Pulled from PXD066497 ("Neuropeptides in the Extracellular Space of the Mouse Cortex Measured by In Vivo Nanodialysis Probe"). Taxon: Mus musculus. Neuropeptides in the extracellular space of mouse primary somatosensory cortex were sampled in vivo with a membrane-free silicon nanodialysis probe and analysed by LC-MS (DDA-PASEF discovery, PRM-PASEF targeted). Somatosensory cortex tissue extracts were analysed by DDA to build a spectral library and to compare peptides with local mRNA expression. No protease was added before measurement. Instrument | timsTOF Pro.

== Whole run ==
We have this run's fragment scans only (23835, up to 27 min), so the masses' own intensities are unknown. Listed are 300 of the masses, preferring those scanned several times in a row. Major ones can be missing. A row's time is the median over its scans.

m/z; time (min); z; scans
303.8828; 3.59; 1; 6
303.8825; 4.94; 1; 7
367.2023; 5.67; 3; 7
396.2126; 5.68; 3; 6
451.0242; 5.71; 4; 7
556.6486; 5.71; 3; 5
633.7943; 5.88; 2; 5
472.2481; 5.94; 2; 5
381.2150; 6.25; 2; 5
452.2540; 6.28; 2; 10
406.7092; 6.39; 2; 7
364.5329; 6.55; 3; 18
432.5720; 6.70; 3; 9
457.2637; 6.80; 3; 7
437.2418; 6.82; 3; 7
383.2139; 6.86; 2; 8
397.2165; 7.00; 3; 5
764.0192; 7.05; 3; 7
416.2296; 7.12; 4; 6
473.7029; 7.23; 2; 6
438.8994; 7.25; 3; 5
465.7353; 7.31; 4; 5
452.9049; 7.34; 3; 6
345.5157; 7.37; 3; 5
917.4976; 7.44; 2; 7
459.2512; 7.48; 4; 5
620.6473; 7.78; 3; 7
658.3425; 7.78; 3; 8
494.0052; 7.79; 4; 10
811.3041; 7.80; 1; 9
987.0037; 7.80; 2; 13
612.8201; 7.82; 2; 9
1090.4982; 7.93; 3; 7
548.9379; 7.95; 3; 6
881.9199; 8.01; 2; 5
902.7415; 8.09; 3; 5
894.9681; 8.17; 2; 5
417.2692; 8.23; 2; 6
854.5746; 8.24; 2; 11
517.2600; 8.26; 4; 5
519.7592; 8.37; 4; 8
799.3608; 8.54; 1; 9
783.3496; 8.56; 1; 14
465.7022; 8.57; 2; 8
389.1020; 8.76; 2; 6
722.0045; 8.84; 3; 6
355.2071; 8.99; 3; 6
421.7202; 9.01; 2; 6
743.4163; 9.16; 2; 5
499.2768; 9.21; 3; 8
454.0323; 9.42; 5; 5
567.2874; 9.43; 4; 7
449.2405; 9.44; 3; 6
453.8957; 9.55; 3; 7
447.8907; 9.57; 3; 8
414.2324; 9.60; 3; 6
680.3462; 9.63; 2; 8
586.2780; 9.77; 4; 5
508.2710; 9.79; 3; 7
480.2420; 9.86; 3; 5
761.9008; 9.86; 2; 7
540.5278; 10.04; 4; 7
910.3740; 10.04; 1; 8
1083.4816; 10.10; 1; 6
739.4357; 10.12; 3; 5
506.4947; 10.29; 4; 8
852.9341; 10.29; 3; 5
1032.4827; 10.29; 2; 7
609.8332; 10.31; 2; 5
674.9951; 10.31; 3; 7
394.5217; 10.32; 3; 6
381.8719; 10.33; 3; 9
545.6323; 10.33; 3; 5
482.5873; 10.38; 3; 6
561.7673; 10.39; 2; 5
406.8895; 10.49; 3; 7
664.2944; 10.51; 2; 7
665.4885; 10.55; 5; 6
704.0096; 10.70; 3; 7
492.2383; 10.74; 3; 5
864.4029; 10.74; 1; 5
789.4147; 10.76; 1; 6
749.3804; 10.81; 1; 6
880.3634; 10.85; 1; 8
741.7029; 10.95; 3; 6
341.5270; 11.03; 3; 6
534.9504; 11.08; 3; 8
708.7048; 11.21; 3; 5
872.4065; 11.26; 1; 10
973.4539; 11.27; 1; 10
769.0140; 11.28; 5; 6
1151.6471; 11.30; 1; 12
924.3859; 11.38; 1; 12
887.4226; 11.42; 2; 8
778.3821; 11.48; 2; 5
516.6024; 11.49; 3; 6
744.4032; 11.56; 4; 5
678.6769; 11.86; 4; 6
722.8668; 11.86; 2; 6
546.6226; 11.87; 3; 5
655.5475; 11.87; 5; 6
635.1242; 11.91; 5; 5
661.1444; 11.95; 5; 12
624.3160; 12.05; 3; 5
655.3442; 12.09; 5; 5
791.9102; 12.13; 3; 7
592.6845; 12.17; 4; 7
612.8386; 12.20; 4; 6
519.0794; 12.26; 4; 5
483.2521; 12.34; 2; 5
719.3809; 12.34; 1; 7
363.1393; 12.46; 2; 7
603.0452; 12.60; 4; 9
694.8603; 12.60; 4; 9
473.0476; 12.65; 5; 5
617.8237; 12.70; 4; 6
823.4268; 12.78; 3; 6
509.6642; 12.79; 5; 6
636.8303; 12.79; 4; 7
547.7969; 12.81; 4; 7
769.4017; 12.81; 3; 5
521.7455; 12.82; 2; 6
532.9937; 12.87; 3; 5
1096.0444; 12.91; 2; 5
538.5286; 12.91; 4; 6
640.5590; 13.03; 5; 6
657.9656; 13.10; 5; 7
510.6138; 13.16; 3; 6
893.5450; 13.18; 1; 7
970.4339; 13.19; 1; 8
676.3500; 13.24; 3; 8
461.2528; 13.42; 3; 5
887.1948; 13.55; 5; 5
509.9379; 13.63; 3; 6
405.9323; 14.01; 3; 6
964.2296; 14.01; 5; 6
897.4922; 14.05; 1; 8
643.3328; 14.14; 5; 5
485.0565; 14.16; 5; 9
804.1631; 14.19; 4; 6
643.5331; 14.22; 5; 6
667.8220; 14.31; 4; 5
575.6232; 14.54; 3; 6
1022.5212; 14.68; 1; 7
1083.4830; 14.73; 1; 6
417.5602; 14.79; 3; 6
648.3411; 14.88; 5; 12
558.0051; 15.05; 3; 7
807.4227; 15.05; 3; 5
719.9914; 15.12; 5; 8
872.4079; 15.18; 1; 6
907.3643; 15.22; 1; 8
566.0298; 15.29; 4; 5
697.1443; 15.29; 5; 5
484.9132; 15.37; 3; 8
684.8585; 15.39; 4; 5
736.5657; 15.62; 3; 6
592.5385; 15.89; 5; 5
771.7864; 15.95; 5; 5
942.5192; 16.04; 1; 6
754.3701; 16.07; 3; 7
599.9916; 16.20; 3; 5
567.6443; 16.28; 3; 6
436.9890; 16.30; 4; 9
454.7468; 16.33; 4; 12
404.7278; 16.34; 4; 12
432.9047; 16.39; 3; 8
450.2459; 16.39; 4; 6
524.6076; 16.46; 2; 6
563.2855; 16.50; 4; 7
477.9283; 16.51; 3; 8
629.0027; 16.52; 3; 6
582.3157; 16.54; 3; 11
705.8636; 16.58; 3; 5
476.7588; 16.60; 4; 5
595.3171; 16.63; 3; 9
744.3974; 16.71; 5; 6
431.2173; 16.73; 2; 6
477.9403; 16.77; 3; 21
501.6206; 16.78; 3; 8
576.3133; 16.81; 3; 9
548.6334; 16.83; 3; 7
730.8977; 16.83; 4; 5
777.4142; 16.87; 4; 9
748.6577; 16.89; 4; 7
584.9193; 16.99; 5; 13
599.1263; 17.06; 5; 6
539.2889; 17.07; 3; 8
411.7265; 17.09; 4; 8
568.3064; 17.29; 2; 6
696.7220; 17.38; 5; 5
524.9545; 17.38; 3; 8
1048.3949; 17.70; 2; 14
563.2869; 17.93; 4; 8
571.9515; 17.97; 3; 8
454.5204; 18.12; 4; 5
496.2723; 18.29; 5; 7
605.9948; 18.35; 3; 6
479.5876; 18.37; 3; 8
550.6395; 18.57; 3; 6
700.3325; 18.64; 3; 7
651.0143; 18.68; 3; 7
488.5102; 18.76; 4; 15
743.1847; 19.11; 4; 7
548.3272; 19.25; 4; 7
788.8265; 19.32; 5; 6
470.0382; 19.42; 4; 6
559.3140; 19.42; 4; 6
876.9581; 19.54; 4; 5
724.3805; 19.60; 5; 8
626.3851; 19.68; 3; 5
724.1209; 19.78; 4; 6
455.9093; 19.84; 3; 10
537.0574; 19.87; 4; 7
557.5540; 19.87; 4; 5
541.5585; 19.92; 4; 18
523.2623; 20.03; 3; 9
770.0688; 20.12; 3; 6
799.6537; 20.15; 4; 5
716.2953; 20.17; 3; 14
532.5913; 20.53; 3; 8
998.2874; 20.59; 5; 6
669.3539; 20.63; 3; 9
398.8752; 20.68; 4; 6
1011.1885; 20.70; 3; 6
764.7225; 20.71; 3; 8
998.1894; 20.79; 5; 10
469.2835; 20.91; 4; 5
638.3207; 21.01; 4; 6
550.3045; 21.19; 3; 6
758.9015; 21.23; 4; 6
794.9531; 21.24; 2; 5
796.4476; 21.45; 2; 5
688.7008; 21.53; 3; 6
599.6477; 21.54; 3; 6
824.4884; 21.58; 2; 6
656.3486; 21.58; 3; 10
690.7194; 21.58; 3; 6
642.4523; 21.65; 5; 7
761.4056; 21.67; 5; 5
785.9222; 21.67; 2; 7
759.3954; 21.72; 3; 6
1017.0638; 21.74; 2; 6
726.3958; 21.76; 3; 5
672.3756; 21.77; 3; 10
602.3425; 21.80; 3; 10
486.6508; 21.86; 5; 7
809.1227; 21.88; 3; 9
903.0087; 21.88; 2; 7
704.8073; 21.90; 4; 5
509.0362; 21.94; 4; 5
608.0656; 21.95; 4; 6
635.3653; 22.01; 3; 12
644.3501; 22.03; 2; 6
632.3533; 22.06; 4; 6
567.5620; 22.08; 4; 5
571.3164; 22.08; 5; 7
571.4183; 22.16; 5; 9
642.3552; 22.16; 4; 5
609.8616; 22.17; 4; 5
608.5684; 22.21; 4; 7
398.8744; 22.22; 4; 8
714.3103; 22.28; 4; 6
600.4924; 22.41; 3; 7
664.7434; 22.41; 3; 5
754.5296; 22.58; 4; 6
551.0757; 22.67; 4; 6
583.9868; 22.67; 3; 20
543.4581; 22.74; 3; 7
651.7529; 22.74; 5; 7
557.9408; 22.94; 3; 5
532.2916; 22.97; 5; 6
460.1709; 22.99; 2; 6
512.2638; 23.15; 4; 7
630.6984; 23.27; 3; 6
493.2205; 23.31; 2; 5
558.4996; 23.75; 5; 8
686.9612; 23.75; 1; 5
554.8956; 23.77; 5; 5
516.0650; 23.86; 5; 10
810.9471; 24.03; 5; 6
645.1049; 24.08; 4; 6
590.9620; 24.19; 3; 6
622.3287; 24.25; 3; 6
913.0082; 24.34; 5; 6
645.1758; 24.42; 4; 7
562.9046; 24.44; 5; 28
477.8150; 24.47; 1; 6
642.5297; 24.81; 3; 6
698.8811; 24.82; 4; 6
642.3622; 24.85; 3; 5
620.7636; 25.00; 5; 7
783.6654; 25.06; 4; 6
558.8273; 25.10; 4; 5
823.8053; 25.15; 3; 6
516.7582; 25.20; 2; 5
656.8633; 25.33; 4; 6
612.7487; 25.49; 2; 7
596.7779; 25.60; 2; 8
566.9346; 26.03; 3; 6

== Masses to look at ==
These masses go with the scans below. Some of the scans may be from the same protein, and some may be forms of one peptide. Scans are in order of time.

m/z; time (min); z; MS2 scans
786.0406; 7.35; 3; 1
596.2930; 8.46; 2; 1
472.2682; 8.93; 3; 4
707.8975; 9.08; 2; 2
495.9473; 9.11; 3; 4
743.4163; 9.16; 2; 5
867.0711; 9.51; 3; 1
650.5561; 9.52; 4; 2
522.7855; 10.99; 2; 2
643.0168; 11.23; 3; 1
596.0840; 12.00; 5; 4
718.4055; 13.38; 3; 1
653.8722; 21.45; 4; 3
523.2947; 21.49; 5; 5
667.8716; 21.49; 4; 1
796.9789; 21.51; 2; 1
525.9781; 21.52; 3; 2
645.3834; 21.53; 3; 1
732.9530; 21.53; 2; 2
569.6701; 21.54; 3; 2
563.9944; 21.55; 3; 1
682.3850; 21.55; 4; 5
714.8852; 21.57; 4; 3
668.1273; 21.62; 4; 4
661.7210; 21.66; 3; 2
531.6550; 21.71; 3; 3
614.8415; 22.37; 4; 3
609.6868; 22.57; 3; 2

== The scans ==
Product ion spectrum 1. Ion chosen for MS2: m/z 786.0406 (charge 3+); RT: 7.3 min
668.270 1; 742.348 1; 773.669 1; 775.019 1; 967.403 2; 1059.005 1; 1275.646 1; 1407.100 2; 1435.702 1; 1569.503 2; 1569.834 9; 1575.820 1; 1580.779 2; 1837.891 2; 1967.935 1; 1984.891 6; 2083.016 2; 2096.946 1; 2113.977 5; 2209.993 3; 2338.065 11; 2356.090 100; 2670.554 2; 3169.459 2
Matched peaks: 967.403: y8; 1580.779: y13; 1837.891: y15 +EQ; 2113.977: y17 +EF; 1275.646: b10; 2209.993: b18; 1967.935: y16-NH3; 2096.946: y17-NH3; 2356.090: parent
Peptide call: NQEFEQSKRKNPAMYENDK
Probability: 90%

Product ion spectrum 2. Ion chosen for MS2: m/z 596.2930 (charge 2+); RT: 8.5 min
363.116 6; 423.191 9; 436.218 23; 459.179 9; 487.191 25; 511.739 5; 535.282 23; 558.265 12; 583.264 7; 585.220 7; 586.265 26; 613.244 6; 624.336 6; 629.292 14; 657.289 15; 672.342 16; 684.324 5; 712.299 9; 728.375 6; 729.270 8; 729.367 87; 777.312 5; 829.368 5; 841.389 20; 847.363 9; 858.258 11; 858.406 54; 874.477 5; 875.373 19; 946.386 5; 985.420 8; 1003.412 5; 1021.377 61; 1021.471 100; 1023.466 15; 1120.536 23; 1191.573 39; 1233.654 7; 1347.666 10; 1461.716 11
Matched peaks: 436.218: y4; 535.282: y5 +V; 672.342: y6 +H; 729.367: y7 +G; 858.406: y8 +E; 1021.471: y9 +Y; 1120.536: y10 +V; 657.289: b6; 946.386: b9 +VSC; 841.389: y8-NH3; 1191.573: parent; 487.191: internal YEGH
Peptide call: AVYEGHVSCVK
Probability: 99%

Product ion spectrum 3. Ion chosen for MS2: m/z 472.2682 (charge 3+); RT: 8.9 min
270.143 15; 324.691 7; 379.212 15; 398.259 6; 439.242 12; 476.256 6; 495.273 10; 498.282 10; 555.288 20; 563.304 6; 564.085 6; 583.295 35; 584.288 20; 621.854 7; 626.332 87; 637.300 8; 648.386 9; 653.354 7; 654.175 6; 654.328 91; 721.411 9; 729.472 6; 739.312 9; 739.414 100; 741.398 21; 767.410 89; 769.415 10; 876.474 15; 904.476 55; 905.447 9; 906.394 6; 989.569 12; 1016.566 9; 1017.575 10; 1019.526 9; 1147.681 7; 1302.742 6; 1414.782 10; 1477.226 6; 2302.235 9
Matched peaks: 270.143: y3 +PPG; 648.386: y6 +HLK; 324.691: y6 2+; 439.242: b4; 583.295: b6 +SG; 654.328: b7 +A; 767.410: b8 +I; 904.476: b9 +H; 1017.575: b10 +L; 621.854: b12 2+ +KP; 637.300: b7-NH3; 626.332: a7; 739.414: a8; 876.474: a9; 1414.782: parent
Peptide call: ARPNSGAIHLKPPG
Probability: 99%

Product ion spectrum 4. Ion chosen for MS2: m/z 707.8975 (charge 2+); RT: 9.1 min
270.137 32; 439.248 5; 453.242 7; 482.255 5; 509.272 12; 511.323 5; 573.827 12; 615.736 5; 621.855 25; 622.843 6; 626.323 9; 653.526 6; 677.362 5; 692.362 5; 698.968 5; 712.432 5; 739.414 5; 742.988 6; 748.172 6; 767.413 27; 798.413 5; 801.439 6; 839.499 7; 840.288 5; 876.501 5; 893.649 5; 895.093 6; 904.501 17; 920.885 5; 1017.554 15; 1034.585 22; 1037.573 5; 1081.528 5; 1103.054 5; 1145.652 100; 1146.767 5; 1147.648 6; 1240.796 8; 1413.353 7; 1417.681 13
Same neutral mass as scan 3, in a different charge state and at about the same time. Recurring here: scan 3's b8, b10 and b12 2+.
Matched peaks: 511.323: y5; 767.413: b8; 1017.554: b10 +HL; 1145.652: b11 +K; 621.855: b12 2+ +P; 739.414: a8
Peptide call: ARPNSGAIHLKPPG
Probability: 90%

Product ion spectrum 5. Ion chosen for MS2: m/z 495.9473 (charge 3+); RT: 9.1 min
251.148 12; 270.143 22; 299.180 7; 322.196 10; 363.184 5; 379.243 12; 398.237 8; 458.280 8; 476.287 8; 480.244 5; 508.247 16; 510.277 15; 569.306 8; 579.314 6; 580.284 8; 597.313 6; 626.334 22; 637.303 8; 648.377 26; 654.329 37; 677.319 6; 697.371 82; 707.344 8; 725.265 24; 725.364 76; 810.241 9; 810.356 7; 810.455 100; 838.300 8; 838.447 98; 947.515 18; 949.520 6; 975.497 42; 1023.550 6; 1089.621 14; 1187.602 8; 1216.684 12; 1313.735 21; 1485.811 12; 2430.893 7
Against scan 3, this peptide measures about 71.04 Da heavier. Recurring here: that scan's y3 and y6. Moved by the same mass: scan 3's b4 to 510.277 (b5 here), b6 to 654.329 (b7 here), b7 to 725.364 (b8 here), b8 to 838.447 (b9 here), b9 to 975.497 (b10 here).
Matched peaks: 270.143: y3 +PPG; 398.237: y4 +K; 648.377: y6 +HL; 299.180: b3 +AAR; 510.277: b5 +PN; 597.313: b6 +S; 654.329: b7 +G; 725.364: b8 +A; 363.184: b8 2+; 838.447: b9 +I; 975.497: b10 +H; 1216.684: b12 +LK; 1313.735: b13 +P; 580.284: b6-NH3; 637.303: b7-NH3; 707.344: b8-H2O; 626.334: a7; 697.371: a8; 810.455: a9; 947.515: a10; 1485.811: parent; 251.148: internal IH; 379.243: internal HLK
Peptide call: AARPNSGAIHLKPPG
Probability: 99%

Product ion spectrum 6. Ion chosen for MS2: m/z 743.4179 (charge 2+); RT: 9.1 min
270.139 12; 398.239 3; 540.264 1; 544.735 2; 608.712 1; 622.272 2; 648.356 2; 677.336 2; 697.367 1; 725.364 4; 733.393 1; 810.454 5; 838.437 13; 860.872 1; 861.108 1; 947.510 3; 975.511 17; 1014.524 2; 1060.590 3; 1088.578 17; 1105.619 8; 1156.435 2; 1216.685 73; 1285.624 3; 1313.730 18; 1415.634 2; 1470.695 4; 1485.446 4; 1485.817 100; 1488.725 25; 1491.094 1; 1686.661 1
The same neutral mass as scan 5, in a different charge state and at about the same time. The peaks in common include that scan's b8, b9, b10, b12, b13, y3 and y4.
Matched peaks: 270.139: y3 +PPG; 398.239: y4 +K; 725.364: b8; 838.437: b9 +I; 975.511: b10 +H; 1088.578: b11 +L; 1216.685: b12 +K; 1313.730: b13 +P; 648.356: b13-H2O 2+; 697.367: a8; 810.454: a9; 947.510: a10; 1060.590: a11; 1485.817: parent
Peptide call: AARPNSGAIHLKPPG
Probability: 90%

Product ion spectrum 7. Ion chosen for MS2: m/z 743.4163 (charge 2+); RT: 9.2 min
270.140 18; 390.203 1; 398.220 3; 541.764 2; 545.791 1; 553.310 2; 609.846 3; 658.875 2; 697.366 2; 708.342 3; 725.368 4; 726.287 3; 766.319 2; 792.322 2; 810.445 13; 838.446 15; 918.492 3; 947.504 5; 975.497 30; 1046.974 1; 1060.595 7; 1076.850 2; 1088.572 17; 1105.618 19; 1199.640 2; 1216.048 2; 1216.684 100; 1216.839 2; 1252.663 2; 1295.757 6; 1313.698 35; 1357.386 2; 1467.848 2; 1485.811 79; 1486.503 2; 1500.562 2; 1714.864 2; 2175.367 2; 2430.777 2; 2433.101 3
The same neutral mass as scan 5, in a different charge state and at about the same time. Shared peaks include scan 5's b8, b9, b10, b12 and y3.
Matched peaks: 270.140: y3 +PPG; 545.791: y11 2+; 725.368: b8; 838.446: b9 +I; 975.497: b10 +H; 1088.572: b11 +L; 1216.684: b12 +K; 708.342: b8-NH3; 1199.640: b12-NH3; 1295.757: b13-H2O; 697.366: a8; 947.504: a10; 1060.595: a11; 1485.811: parent
Peptide call: AARPNSGAIHLKPPG
Probability: 90%

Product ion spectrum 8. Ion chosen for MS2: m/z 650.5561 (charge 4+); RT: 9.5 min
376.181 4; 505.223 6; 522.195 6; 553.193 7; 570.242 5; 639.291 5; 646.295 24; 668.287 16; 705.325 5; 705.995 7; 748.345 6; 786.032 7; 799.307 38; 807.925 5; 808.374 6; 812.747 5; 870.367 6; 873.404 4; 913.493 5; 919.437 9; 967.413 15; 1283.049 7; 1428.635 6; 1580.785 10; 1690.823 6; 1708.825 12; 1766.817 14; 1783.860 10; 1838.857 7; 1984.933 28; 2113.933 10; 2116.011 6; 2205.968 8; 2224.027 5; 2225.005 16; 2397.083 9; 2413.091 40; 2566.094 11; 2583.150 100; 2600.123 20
Matched peaks: 376.181: y3 +NDK; 505.223: y4 +E; 668.287: y5 +Y; 870.367: y7 +AM; 967.413: y8 +P; 1580.785: y13; 1708.825: y14 +Q; 919.437: y15 2+ +E; 1984.933: y16 +F; 705.325: y17 3+ +E; 786.032: y19 3+ +NQ; 2413.091: y20 +G; 2224.027: b18; 1690.823: y14-H2O; 2225.005: y18-NH3; 808.374: b13-NH3 2+; 1783.860: b15-NH3; 2205.968: b18-H2O; 646.295: parent-NH3 4+
Peptide call: WGNQEFEQSKRKNPAMYENDK
Probability: 99%

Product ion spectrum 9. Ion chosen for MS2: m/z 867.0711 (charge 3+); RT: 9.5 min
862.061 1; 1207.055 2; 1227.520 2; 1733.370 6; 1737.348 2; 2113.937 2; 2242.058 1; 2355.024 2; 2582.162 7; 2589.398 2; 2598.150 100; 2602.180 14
Matched peaks: 2242.058: y18; 1207.055: y20 2+ +GN
Peptide call: WGNQEFEQSKRKNPAMYENDK
Probability: 60%
Could also be: something unlisted, 40%

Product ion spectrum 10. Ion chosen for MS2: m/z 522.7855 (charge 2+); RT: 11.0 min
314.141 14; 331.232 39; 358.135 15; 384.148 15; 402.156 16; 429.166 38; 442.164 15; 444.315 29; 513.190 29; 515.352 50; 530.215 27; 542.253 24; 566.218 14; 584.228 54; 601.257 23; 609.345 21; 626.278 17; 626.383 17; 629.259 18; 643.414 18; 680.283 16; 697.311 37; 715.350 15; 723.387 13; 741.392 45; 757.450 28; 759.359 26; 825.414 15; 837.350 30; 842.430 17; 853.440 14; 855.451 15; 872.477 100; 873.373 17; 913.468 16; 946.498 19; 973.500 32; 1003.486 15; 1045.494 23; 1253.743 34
Matched peaks: 331.232: y3 +KAL; 444.315: y4 +I; 515.352: y5 +A; 643.414: y6 +Q; 757.450: y7 +N; 872.477: y8 +D; 402.156: b4; 530.215: b5 +Q; 601.257: b6 +A; 842.430: b8 +IK; 913.468: b9 +A; 626.383: y6-NH3; 855.451: y8-NH3; 384.148: b4-H2O; 513.190: b5-NH3; 584.228: b6-NH3; 697.311: b7-NH3; 314.141: internal NQA; 358.135: internal DNQ
Peptide call: ATDNQAIKAL
Probability: 99%

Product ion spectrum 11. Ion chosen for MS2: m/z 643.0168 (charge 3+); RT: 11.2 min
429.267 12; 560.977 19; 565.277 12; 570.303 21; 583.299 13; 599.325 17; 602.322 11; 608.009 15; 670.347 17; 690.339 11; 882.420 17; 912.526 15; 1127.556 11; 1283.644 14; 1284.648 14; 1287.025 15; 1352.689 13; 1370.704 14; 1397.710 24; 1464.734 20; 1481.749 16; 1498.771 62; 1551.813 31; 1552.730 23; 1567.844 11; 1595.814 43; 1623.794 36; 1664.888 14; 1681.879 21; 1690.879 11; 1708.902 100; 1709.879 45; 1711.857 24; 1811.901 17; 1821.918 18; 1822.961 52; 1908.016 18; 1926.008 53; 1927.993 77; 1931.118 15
Matched peaks: 429.267: y4; 599.325: b6; 670.347: b7 +A; 882.420: b9 +PD; 1284.648: b12 +KHH; 1397.710: b13 +I; 1498.771: b14 +T; 1595.814: b15 +P; 1708.902: b16 +L; 565.277: b11-H2O 2+; 1481.749: b14-NH3; 1690.879: b16-H2O
Peptide call: KGADINAPDKHHITPLLS
Probability: 90%

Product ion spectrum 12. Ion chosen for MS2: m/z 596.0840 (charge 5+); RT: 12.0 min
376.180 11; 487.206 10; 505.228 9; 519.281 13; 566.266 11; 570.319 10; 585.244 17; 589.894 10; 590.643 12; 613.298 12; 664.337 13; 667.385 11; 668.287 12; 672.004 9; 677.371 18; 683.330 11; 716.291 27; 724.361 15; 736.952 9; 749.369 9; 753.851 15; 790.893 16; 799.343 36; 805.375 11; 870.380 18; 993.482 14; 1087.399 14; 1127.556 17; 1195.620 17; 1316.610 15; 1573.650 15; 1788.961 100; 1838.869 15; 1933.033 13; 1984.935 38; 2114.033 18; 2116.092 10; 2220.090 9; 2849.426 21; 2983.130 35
Against scan 8, the neutral mass is about 377.19 Da heavier. The peaks in common include scan 8's y3, y4, y5, y7 and y16.
Matched peaks: 376.180: y3 +NDK; 505.228: y4 +E; 668.287: y5 +Y; 799.343: y6 +M; 870.380: y7 +A; 683.330: y11 2+; 790.893: y13 2+ +SK; 613.298: y15 3+ +EQ; 1984.935: y16 +F; 2114.033: y17 +E; 487.206: y4-H2O
Peptide call: IYTWGNQEFEQSKRKNPAMYENDK
Probability: 90%

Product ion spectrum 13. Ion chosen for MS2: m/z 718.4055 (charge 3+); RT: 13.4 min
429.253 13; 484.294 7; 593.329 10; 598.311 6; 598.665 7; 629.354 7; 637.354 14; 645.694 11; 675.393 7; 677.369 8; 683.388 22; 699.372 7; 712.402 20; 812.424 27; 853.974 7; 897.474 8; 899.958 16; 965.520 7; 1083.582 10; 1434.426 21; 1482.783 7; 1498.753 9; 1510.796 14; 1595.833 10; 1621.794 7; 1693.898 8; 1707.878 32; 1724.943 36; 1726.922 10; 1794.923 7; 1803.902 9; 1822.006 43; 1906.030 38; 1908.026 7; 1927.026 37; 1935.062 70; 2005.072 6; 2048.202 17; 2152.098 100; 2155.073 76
Compared with scan 11, this peptide measures about 226.17 Da heavier. Shifted by that mass: that scan's b12 to 1510.796 (b14 here), b14 to 1724.943 (b16 here), b15 to 1822.006 (b17 here), b16 to 1935.062 (b18 here).
Matched peaks: 629.354: y11 2+; 899.958: y17 2+; 1927.026: y18 +K; 1510.796: b14; 1724.943: b16 +IT; 1822.006: b17 +P; 1935.062: b18 +L; 2048.202: b19 +L; 853.974: b16-H2O 2+; 712.402: parent-H2O 3+
Peptide call: LLKGADINAPDKHHITPLLS
Probability: 90%

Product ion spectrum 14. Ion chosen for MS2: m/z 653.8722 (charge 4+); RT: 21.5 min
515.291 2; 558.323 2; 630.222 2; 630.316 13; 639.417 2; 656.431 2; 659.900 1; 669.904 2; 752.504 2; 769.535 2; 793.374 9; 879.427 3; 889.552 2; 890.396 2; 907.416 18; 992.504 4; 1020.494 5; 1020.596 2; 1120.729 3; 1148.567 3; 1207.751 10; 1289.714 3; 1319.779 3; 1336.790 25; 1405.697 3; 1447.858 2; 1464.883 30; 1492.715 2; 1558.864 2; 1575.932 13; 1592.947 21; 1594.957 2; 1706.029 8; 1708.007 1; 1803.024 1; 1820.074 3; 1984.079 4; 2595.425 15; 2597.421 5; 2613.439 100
Matched peaks: 769.535: y6; 1120.729: y9 +TLH; 1207.751: y10 +S; 1336.790: y11 +E; 1464.883: y12 +K; 1592.947: y13 +Q; 1706.029: y14 +I; 1820.074: y15 +N; 515.291: b5; 630.316: b6 +D; 793.374: b7 +Y; 907.416: b8 +N; 1020.494: b9 +I; 1148.567: b10 +Q; 1405.697: b12 +KE; 1492.715: b13 +S; 639.417: y5-NH3; 752.504: y6-NH3; 889.552: y7-NH3; 1319.779: y11-NH3; 659.900: y11-H2O 2+; 1447.858: y12-NH3; 1575.932: y13-NH3; 1803.024: y15-NH3; 890.396: b8-NH3; 879.427: a8; 992.504: a9
Peptide call: GRTLSDYNIQKESTLHLVLRLR
Probability: 90%

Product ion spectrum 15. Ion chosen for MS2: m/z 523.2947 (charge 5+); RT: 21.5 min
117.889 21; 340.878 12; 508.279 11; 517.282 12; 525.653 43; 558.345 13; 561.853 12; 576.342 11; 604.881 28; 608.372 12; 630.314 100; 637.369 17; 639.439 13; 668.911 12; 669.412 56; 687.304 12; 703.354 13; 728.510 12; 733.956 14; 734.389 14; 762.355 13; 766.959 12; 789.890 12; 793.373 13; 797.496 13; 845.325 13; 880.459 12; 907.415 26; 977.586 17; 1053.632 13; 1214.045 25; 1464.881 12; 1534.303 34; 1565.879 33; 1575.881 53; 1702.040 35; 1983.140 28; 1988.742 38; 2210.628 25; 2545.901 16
The same neutral mass as scan 14, at another charge and at about the same time. Shared peaks include that scan's b6, b7, b8 and y12.
Matched peaks: 668.911: y11 2+; 1464.881: y12 +K; 1983.140: y16; 630.314: b6; 793.373: b7 +Y; 907.415: b8 +N; 703.354: b12 2+
Peptide call: GRTLSDYNIQKESTLHLVLRLR
Probability: 90%

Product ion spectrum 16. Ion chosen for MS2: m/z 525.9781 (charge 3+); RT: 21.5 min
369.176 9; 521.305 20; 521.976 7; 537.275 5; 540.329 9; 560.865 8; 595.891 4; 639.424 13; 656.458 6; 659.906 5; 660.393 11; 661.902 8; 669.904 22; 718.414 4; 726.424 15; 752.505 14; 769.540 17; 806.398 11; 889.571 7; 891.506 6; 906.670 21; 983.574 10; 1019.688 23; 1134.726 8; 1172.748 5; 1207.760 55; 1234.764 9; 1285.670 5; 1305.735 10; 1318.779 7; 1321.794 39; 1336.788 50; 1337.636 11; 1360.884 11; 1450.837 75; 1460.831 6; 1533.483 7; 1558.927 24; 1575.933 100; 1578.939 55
Against scan 14, the neutral mass is about 1036.55 Da lighter. The peaks in common include scan 14's y6, y10 and y11.
Matched peaks: 656.458: y5; 769.540: y6 +L; 1019.688: y8 +LH; 560.865: y9 2+ +T; 1207.760: y10 +S; 1336.788: y11 +E; 369.176: b3 +[-17.0265]-QKE; 639.424: y5-NH3; 752.505: y6-NH3; 889.571: y7-NH3; 1318.779: y11-H2O; 659.906: y11-H2O 2+; 660.393: y11-NH3 2+; 1575.933: parent
Peptide call: [-17.0265]-QKESTLHLVLRLR
Probability: 99%

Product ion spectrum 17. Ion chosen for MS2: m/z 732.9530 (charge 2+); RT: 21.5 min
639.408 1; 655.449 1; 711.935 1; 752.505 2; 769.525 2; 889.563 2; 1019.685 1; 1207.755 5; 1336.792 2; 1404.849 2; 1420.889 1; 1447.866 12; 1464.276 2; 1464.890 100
Against scan 16, the neutral mass is about 111.02 Da lighter. The peaks in common include that scan's y8, y10 and y11.
Matched peaks: 1019.685: y8; 1207.755: y10 +ST; 1336.792: y11 +E; 752.505: y6-NH3; 889.563: y7-NH3
Peptide call: KESTLHLVLRLR
Probability: 90%

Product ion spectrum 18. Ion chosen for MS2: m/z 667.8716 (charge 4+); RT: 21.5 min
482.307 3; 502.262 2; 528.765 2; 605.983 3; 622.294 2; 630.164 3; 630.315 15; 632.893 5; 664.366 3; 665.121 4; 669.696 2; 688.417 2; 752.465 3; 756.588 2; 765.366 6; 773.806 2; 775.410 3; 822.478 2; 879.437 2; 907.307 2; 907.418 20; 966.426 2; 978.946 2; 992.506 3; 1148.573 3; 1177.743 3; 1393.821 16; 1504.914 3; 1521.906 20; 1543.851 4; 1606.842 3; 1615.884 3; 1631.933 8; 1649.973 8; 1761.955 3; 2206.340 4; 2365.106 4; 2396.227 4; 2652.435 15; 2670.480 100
Against scan 14, this peptide measures about 56.00 Da heavier. Shared peaks include that scan's b6, b8 and b10.
Matched peaks: 630.315: b6; 907.418: b8 +YN; 1148.573: b10 +IQ; 688.417: y12-NH3 2+; 752.465: y13-NH3 2+; 879.437: a8
Peptide call: GRTLSDYNIQKESTLHLVLRLRG-[-0.9840]
Probability: 60%
Could also be: something unlisted, 40%

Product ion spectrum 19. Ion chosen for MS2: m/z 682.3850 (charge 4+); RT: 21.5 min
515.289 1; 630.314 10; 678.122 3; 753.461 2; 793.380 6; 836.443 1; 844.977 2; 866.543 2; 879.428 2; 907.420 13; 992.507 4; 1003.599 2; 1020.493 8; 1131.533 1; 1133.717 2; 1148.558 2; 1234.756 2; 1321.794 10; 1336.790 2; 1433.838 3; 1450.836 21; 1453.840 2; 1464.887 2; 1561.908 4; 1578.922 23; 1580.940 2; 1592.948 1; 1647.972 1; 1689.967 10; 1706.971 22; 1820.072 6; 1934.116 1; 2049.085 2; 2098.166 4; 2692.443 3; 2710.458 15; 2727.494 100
Compared with scan 14, this peptide measures about 114.05 Da heavier. Shared peaks include that scan's b5, b6, b7, b8, b9 and b10. Moved by the same mass: scan 14's y9 to 1234.756 (y11 here), y10 to 1321.794 (y12 here), y11 to 1450.836 (y13 here), y12 to 1578.922 (y14 here), y13 to 1706.971 (y15 here).
Matched peaks: 1133.717: y10; 1234.756: y11 +T; 1321.794: y12 +S; 1450.836: y13 +E; 1578.922: y14 +K; 1706.971: y15 +Q; 1820.072: y16 +I; 1934.116: y17 +N; 515.289: b5; 630.314: b6 +D; 793.380: b7 +Y; 907.420: b8 +N; 1020.493: b9 +I; 1148.558: b10 +Q; 753.461: y7-NH3; 866.543: y8-NH3; 1003.599: y9-NH3; 1561.908: y14-NH3; 1689.967: y15-NH3; 1131.533: b10-NH3; 879.428: a8; 992.507: a9; 678.122: parent-NH3 4+
Peptide call: GRTLSDYNIQKESTLHLVLRLRGG
Probability: 90%

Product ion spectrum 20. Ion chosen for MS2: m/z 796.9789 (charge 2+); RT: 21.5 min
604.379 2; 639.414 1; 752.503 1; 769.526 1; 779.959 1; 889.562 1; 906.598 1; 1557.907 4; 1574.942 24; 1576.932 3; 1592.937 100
Matched peaks: 769.526: y6; 906.598: y7 +H; 604.379: y10 2+ +STL; 752.503: y6-NH3; 889.562: y7-NH3
Peptide call: QKESTLHLVLRLR
Probability: 90%

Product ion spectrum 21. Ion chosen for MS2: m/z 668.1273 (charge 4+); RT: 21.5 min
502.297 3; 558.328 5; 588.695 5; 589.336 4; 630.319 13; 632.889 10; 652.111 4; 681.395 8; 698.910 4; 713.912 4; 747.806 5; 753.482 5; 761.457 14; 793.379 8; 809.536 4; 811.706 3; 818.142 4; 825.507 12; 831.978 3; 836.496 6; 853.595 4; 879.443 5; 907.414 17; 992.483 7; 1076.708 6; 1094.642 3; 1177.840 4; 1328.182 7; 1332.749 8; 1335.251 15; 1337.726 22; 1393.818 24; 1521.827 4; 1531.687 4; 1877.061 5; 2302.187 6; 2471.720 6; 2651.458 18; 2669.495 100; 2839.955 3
Relative to scan 14, this peptide measures about 57.02 Da heavier. Recurring here: scan 14's b6, b7 and b8. Moved by the same mass: that scan's y11 to 1393.818 (y12 here), y15 to 1877.061 (y16 here).
Matched peaks: 1076.708: y9; 632.889: y11 2+ +ST; 1393.818: y12 +E; 761.457: y13 2+ +K; 825.507: y14 2+ +Q; 1877.061: y16 +NI; 630.319: b6; 793.379: b7 +Y; 907.414: b8 +N; 809.536: y7-NH3
Peptide call: GRTLSDYNIQKESTLHLVLRLRG
Probability: 90%

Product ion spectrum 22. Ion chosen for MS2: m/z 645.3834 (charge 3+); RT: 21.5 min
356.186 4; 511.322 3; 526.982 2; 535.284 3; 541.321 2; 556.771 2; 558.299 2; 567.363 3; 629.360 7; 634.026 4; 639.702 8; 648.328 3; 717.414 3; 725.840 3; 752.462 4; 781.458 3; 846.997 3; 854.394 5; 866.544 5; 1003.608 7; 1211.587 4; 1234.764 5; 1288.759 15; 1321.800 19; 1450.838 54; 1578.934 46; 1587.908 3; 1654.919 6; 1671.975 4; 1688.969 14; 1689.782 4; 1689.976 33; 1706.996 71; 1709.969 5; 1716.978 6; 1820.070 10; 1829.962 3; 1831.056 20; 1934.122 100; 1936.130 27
Compared with scan 19, this peptide measures about 792.38 Da lighter. The peaks in common include scan 19's y11, y12, y13, y14, y15 and y16.
Matched peaks: 567.363: y10 2+; 1234.764: y11 +T; 1321.800: y12 +S; 1450.838: y13 +E; 1578.934: y14 +K; 526.982: y14 3+; 1706.996: y15 +Q; 1820.070: y16 +I; 356.186: b3 +NIQ; 541.321: y5-NH3; 866.544: y8-NH3; 1003.608: y9-NH3; 717.414: y13-NH3 2+; 781.458: y14-NH3 2+; 1688.969: y15-H2O; 1689.976: y15-NH3; 639.702: parent-NH3 3+; 1934.122: parent
Peptide call: NIQKESTLHLVLRLRGG
Probability: 90%

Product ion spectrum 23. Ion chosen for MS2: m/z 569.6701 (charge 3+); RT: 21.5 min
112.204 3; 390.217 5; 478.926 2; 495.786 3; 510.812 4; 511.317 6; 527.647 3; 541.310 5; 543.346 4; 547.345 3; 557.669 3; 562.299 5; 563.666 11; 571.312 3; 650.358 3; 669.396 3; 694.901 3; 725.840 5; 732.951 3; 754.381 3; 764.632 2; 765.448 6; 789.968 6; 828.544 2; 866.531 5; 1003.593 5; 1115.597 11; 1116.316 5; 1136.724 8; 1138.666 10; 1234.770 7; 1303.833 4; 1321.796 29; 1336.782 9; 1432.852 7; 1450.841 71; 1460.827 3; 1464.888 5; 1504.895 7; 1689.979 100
Against scan 22, the neutral mass is about 227.14 Da lighter. Shared peaks include that scan's y11, y12 and y13.
Matched peaks: 1234.770: y11; 1321.796: y12 +S; 1450.841: y13 +E; 789.968: y14 2+ +K; 541.310: y5-NH3; 1432.852: y13-H2O; 563.666: parent-H2O 3+
Peptide call: QKESTLHLVLRLRGG
Probability: 90%

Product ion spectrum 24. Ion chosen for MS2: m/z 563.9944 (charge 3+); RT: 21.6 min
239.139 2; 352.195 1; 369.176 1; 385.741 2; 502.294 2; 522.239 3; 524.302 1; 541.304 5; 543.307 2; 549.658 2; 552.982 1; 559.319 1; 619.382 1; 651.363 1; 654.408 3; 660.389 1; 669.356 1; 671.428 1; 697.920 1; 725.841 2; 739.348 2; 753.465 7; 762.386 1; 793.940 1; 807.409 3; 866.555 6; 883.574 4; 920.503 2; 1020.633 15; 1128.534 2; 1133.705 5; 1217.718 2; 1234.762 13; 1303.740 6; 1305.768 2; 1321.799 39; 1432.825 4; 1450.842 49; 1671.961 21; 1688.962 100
Against scan 23, this peptide measures about 17.03 Da lighter. Recurring here: scan 23's y11, y12 and y13.
Matched peaks: 671.428: y6; 883.574: y8 +LV; 1020.633: y9 +H; 1133.705: y10 +L; 1234.762: y11 +T; 1321.799: y12 +S; 1450.842: y13 +E; 369.176: b3 +[-17.0265]-QKE; 807.409: b7; 654.408: y6-NH3; 753.465: y7-NH3; 866.555: y8-NH3; 1217.718: y11-NH3; 1432.825: y13-H2O; 352.195: internal TLH
Peptide call: [-17.0265]-QKESTLHLVLRLRGG
Probability: 99%

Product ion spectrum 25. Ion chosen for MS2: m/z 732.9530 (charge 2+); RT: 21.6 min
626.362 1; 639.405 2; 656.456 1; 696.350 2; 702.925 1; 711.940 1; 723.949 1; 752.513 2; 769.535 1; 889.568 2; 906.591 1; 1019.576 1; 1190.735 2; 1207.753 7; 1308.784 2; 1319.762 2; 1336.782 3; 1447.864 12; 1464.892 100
Compared with scan 16, this peptide measures about 111.02 Da lighter. The peaks in common include scan 16's y5, y6 and y10.
Matched peaks: 656.456: y5; 769.535: y6 +L; 906.591: y7 +H; 1207.753: y10 +STL; 752.513: y6-NH3; 889.568: y7-NH3; 1190.735: y10-NH3; 1319.762: y11-NH3; 723.949: parent-H2O 2+; 1464.892: parent
Peptide call: KESTLHLVLRLR
Probability: 90%

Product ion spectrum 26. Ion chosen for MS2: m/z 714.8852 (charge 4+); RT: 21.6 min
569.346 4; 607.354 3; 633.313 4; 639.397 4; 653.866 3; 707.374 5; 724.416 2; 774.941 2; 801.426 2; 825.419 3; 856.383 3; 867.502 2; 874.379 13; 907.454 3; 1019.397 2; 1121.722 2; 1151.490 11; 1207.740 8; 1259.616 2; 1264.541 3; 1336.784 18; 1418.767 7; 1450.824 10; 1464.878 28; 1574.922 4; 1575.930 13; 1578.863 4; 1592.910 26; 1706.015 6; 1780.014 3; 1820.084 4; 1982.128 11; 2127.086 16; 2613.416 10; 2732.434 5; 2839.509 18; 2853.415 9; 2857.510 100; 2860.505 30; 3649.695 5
Against scan 14, this peptide measures about 244.05 Da heavier. Shared peaks include scan 14's y10, y11, y12, y14 and y15. Moved by the same mass: scan 14's b6 to 874.379 (b8 here), b8 to 1151.490 (b10 here).
Matched peaks: 1207.740: y10; 1336.784: y11 +E; 1464.878: y12 +K; 1706.015: y14 +IQ; 569.346: y14 3+; 1820.084: y15 +N; 607.354: y15 3+; 653.866: y22 4+; 874.379: b8; 1151.490: b10 +YN; 1574.922: y13-H2O; 1575.930: y13-NH3
Peptide call: EDGRTLSDYNIQKESTLHLVLRLR
Probability: 90%

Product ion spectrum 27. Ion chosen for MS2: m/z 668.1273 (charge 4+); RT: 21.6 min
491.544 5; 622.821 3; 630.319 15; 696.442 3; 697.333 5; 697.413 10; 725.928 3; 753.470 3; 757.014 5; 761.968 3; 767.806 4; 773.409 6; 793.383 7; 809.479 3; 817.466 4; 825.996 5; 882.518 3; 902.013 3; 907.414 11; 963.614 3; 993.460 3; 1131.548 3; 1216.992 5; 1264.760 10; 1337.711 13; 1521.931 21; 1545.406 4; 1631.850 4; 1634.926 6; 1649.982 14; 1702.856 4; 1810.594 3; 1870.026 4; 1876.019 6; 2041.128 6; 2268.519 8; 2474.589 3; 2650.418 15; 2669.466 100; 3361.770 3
The same precursor as scan 21 and at about the same time. The peaks in common include scan 21's b6, b7 and b8.
Matched peaks: 963.614: y8; 1264.760: y11 +STL; 697.413: y12 2+ +E; 1521.931: y13 +K; 1649.982: y14 +Q; 630.319: b6; 793.383: b7 +Y; 907.414: b8 +N; 696.442: y6-NH3; 1131.548: b10-NH3; 2669.466: parent
Peptide call: GRTLSDYNIQKESTLHLVLRLRG
Probability: 90%

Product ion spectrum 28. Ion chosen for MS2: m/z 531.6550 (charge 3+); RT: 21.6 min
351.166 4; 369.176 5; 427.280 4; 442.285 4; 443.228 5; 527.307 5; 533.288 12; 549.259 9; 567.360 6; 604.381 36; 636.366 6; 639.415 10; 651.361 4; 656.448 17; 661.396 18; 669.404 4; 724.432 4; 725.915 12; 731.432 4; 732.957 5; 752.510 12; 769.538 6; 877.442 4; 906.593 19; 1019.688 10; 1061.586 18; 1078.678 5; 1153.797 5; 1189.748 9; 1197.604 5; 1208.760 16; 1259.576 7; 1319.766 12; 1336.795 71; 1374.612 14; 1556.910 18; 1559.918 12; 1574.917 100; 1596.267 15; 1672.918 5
Same neutral mass as scan 20, at another charge and at about the same time. Recurring here: that scan's y6, y7 and y10 2+.
Matched peaks: 656.448: y5; 769.538: y6 +L; 906.593: y7 +H; 1019.688: y8 +L; 604.381: y10 2+ +ST; 1336.795: y11 +E; 732.957: y12 2+ +K; 427.280: y3-NH3; 639.415: y5-NH3; 752.510: y6-NH3; 1189.748: y10-H2O; 1319.766: y11-NH3; 724.432: y12-NH3 2+; 369.176: b3-NH3
Peptide call: QKESTLHLVLRLR
Probability: 99%

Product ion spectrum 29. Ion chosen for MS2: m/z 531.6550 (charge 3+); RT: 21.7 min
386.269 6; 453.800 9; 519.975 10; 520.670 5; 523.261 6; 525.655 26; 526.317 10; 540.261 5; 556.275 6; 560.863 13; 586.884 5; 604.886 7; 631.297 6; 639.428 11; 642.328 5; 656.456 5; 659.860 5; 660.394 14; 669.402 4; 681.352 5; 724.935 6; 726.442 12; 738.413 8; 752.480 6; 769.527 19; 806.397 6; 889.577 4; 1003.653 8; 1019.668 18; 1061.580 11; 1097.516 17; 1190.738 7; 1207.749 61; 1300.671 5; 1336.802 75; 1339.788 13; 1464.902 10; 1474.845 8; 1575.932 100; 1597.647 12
Same precursor as scan 28 and at about the same time. The peaks in common include scan 28's y5, y6, y8 and y11.
Matched peaks: 656.456: y5; 769.527: y6 +L; 453.800: y7 2+ +H; 1019.668: y8 +L; 560.863: y9 2+ +T; 1207.749: y10 +S; 1336.802: y11 +E; 1464.902: y12 +K; 639.428: y5-NH3; 889.577: y7-NH3; 1190.738: y10-NH3; 660.394: y11-NH3 2+; 556.275: b5-H2O; 806.397: b7-H2O; 525.655: parent-H2O 3+
Peptide call: QKESTLHLVLRLR
Probability: 99%

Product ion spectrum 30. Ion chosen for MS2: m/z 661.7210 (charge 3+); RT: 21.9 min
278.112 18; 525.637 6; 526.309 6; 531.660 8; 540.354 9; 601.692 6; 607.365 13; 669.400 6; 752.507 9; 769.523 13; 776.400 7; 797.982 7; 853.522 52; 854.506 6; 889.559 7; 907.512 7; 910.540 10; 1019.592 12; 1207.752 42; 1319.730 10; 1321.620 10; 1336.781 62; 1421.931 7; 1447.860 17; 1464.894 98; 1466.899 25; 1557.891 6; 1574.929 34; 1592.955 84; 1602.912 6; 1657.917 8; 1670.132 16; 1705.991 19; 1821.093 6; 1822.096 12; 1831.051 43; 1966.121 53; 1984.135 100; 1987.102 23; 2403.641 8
Compared with scan 29, this peptide measures about 390.20 Da heavier. The peaks in common include scan 29's y10, y11 and y12.
Matched peaks: 1207.752: y10; 1336.781: y11 +E; 1464.894: y12 +K; 1592.955: y13 +Q; 853.522: y14 2+ +I; 910.540: y15 2+ +N; 607.365: y15 3+; 278.112: b2 +YN; 776.400: b6; 540.354: y4-NH3; 752.507: y6-NH3; 889.559: y7-NH3; 1447.860: y12-NH3; 1574.929: y13-H2O
Peptide call: YNIQKESTLHLVLRLR
Probability: 90%

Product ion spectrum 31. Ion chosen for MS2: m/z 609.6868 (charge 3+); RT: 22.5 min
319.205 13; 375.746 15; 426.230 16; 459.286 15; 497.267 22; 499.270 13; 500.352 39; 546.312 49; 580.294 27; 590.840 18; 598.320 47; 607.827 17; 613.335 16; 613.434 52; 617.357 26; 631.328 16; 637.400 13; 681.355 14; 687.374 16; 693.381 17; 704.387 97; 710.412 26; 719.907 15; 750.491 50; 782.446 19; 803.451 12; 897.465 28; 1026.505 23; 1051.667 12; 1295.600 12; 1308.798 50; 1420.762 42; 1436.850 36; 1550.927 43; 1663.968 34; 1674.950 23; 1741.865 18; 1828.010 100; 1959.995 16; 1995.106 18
Compared with scan 30, this peptide measures about 156.10 Da lighter. Shifted by that mass: scan 30's y10 to 1051.667 (y9 here), y12 to 1308.798 (y11 here), y13 to 1436.850 (y12 here).
Matched peaks: 500.352: y4; 613.434: y5 +L; 750.491: y6 +H; 375.746: y6 2+; 1051.667: y9 +STL; 1308.798: y11 +KE; 1436.850: y12 +Q; 1663.968: y14 +NI; 710.412: y12-NH3 2+
Peptide call: YNIQKESTLHLVLRL
Probability: 99%

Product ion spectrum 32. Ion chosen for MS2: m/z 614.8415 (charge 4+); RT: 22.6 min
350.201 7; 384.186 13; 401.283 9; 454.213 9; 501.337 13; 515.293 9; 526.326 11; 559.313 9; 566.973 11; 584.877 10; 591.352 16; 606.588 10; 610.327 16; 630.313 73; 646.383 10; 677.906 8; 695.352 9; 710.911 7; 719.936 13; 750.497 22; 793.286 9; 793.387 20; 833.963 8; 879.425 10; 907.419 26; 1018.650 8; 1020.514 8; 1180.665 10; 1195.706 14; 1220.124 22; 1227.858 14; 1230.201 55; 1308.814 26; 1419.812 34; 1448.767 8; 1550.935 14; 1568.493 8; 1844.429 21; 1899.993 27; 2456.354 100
Relative to scan 15, the neutral mass is about 156.10 Da lighter. The peaks in common include scan 15's b6, b7 and b8.
Matched peaks: 401.283: y3 +LRL; 750.497: y6 +HLV; 526.326: y9 2+ +STL; 1308.814: y11 +KE; 515.293: b5; 630.313: b6 +D; 793.387: b7 +Y; 907.419: b8 +N; 454.213: b8 2+; 1020.514: b9 +I; 646.383: y11-NH3 2+; 1419.812: y12-NH3; 879.425: a8; 2456.354: parent
Peptide call: GRTLSDYNIQKESTLHLVLRL
Probability: 90%

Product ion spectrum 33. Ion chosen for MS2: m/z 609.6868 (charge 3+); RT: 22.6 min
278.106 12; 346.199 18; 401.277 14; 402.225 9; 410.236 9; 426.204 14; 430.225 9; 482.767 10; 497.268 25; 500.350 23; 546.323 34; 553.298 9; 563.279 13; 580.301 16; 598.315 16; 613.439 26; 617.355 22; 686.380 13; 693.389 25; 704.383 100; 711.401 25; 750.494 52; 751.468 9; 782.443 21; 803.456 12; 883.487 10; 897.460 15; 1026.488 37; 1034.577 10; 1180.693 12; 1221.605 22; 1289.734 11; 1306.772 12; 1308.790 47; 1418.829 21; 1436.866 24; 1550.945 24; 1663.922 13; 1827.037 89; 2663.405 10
The same precursor as scan 31 and at about the same time. Shared peaks include that scan's y4, y5, y6, y11 and y12.
Matched peaks: 401.277: y3 +LRL; 500.350: y4 +V; 613.439: y5 +L; 750.494: y6 +H; 1180.693: y10; 1308.790: y11 +K; 1436.866: y12 +Q; 1418.829: y12-H2O; 1827.037: parent
Peptide call: YNIQKESTLHLVLRL
Probability: 90%

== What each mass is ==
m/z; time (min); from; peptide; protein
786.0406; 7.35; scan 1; NQEFEQSKRKNPAMYENDK; Uqcrq
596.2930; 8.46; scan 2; AVYEGHVSCVK; Mtpn
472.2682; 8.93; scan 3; ARPNSGAIHLKPPG; Phf24
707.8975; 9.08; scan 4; ARPNSGAIHLKPPG; Phf24
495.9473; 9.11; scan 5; AARPNSGAIHLKPPG; Phf24
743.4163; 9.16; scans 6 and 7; AARPNSGAIHLKPPG; Phf24
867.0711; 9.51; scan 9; WGNQEFEQSKRKNPAMYENDK (uncertain); Uqcrq, if the peptide is right
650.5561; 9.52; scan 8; WGNQEFEQSKRKNPAMYENDK; Uqcrq
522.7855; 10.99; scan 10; ATDNQAIKAL; Mtpn
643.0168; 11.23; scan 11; KGADINAPDKHHITPLLS; Mtpn
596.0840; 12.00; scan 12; IYTWGNQEFEQSKRKNPAMYENDK; Uqcrq
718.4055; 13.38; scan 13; LLKGADINAPDKHHITPLLS; Mtpn
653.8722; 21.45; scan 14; GRTLSDYNIQKESTLHLVLRLR; Rps27a (or a close relative)
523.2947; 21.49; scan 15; GRTLSDYNIQKESTLHLVLRLR; Rps27a (or a close relative)
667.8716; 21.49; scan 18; GRTLSDYNIQKESTLHLVLRLRG-[-0.9840] (uncertain); Rps27a (or a close relative), if the peptide is right
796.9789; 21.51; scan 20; QKESTLHLVLRLR; Rps27a (or a close relative)
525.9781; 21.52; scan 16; [-17.0265]-QKESTLHLVLRLR; Rps27a (or a close relative)
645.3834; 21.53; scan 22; NIQKESTLHLVLRLRGG; Rps27a (or a close relative)
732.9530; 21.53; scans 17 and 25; KESTLHLVLRLR; Rps27a (or a close relative)
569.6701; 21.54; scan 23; QKESTLHLVLRLRGG; Rps27a (or a close relative)
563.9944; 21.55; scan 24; [-17.0265]-QKESTLHLVLRLRGG; Rps27a (or a close relative)
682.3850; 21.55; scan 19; GRTLSDYNIQKESTLHLVLRLRGG; Rps27a (or a close relative)
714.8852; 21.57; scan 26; EDGRTLSDYNIQKESTLHLVLRLR; Rps27a (or a close relative)
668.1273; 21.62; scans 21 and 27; GRTLSDYNIQKESTLHLVLRLRG; Rps27a (or a close relative)
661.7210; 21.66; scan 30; YNIQKESTLHLVLRLR; Rps27a (or a close relative)
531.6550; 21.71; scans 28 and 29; QKESTLHLVLRLR; Rps27a (or a close relative)
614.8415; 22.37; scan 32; GRTLSDYNIQKESTLHLVLRL; Rps27a (or a close relative)
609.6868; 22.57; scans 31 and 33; YNIQKESTLHLVLRL; Rps27a (or a close relative)

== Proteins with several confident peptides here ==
- Scans 1, 8 and 12: 3 peptides of Cytochrome b-c1 complex subunit 8 (Uqcrq, Q9CQ69). These scans cover residues 59-82 of its 82 residues. Scan 9 may belong here too.
- Scans 2, 10, 11 and 13: 4 peptides of Myotrophin (Mtpn, P62774). These scans cover residues 55-85 and 107-116 of its 118 residues.
- Scans 3, 4, 5, 6 and 7: 2 peptides of PHD finger protein 24 (Phf24, Q80TL4). These scans cover residues 386-400 of its 400 residues.
- Scans 14, 15, 16, 17, 19, 20, 21, 22, 23, 24, 25, 26, 27, 28, 29, 30, 31, 32 and 33: 11 peptides of Ubiquitin-ribosomal protein eS31 fusion protein (Rps27a, P62983). These scans cover residues 51-76 of its 156 residues. Each could also come from a close relative. Scan 18 may belong here too.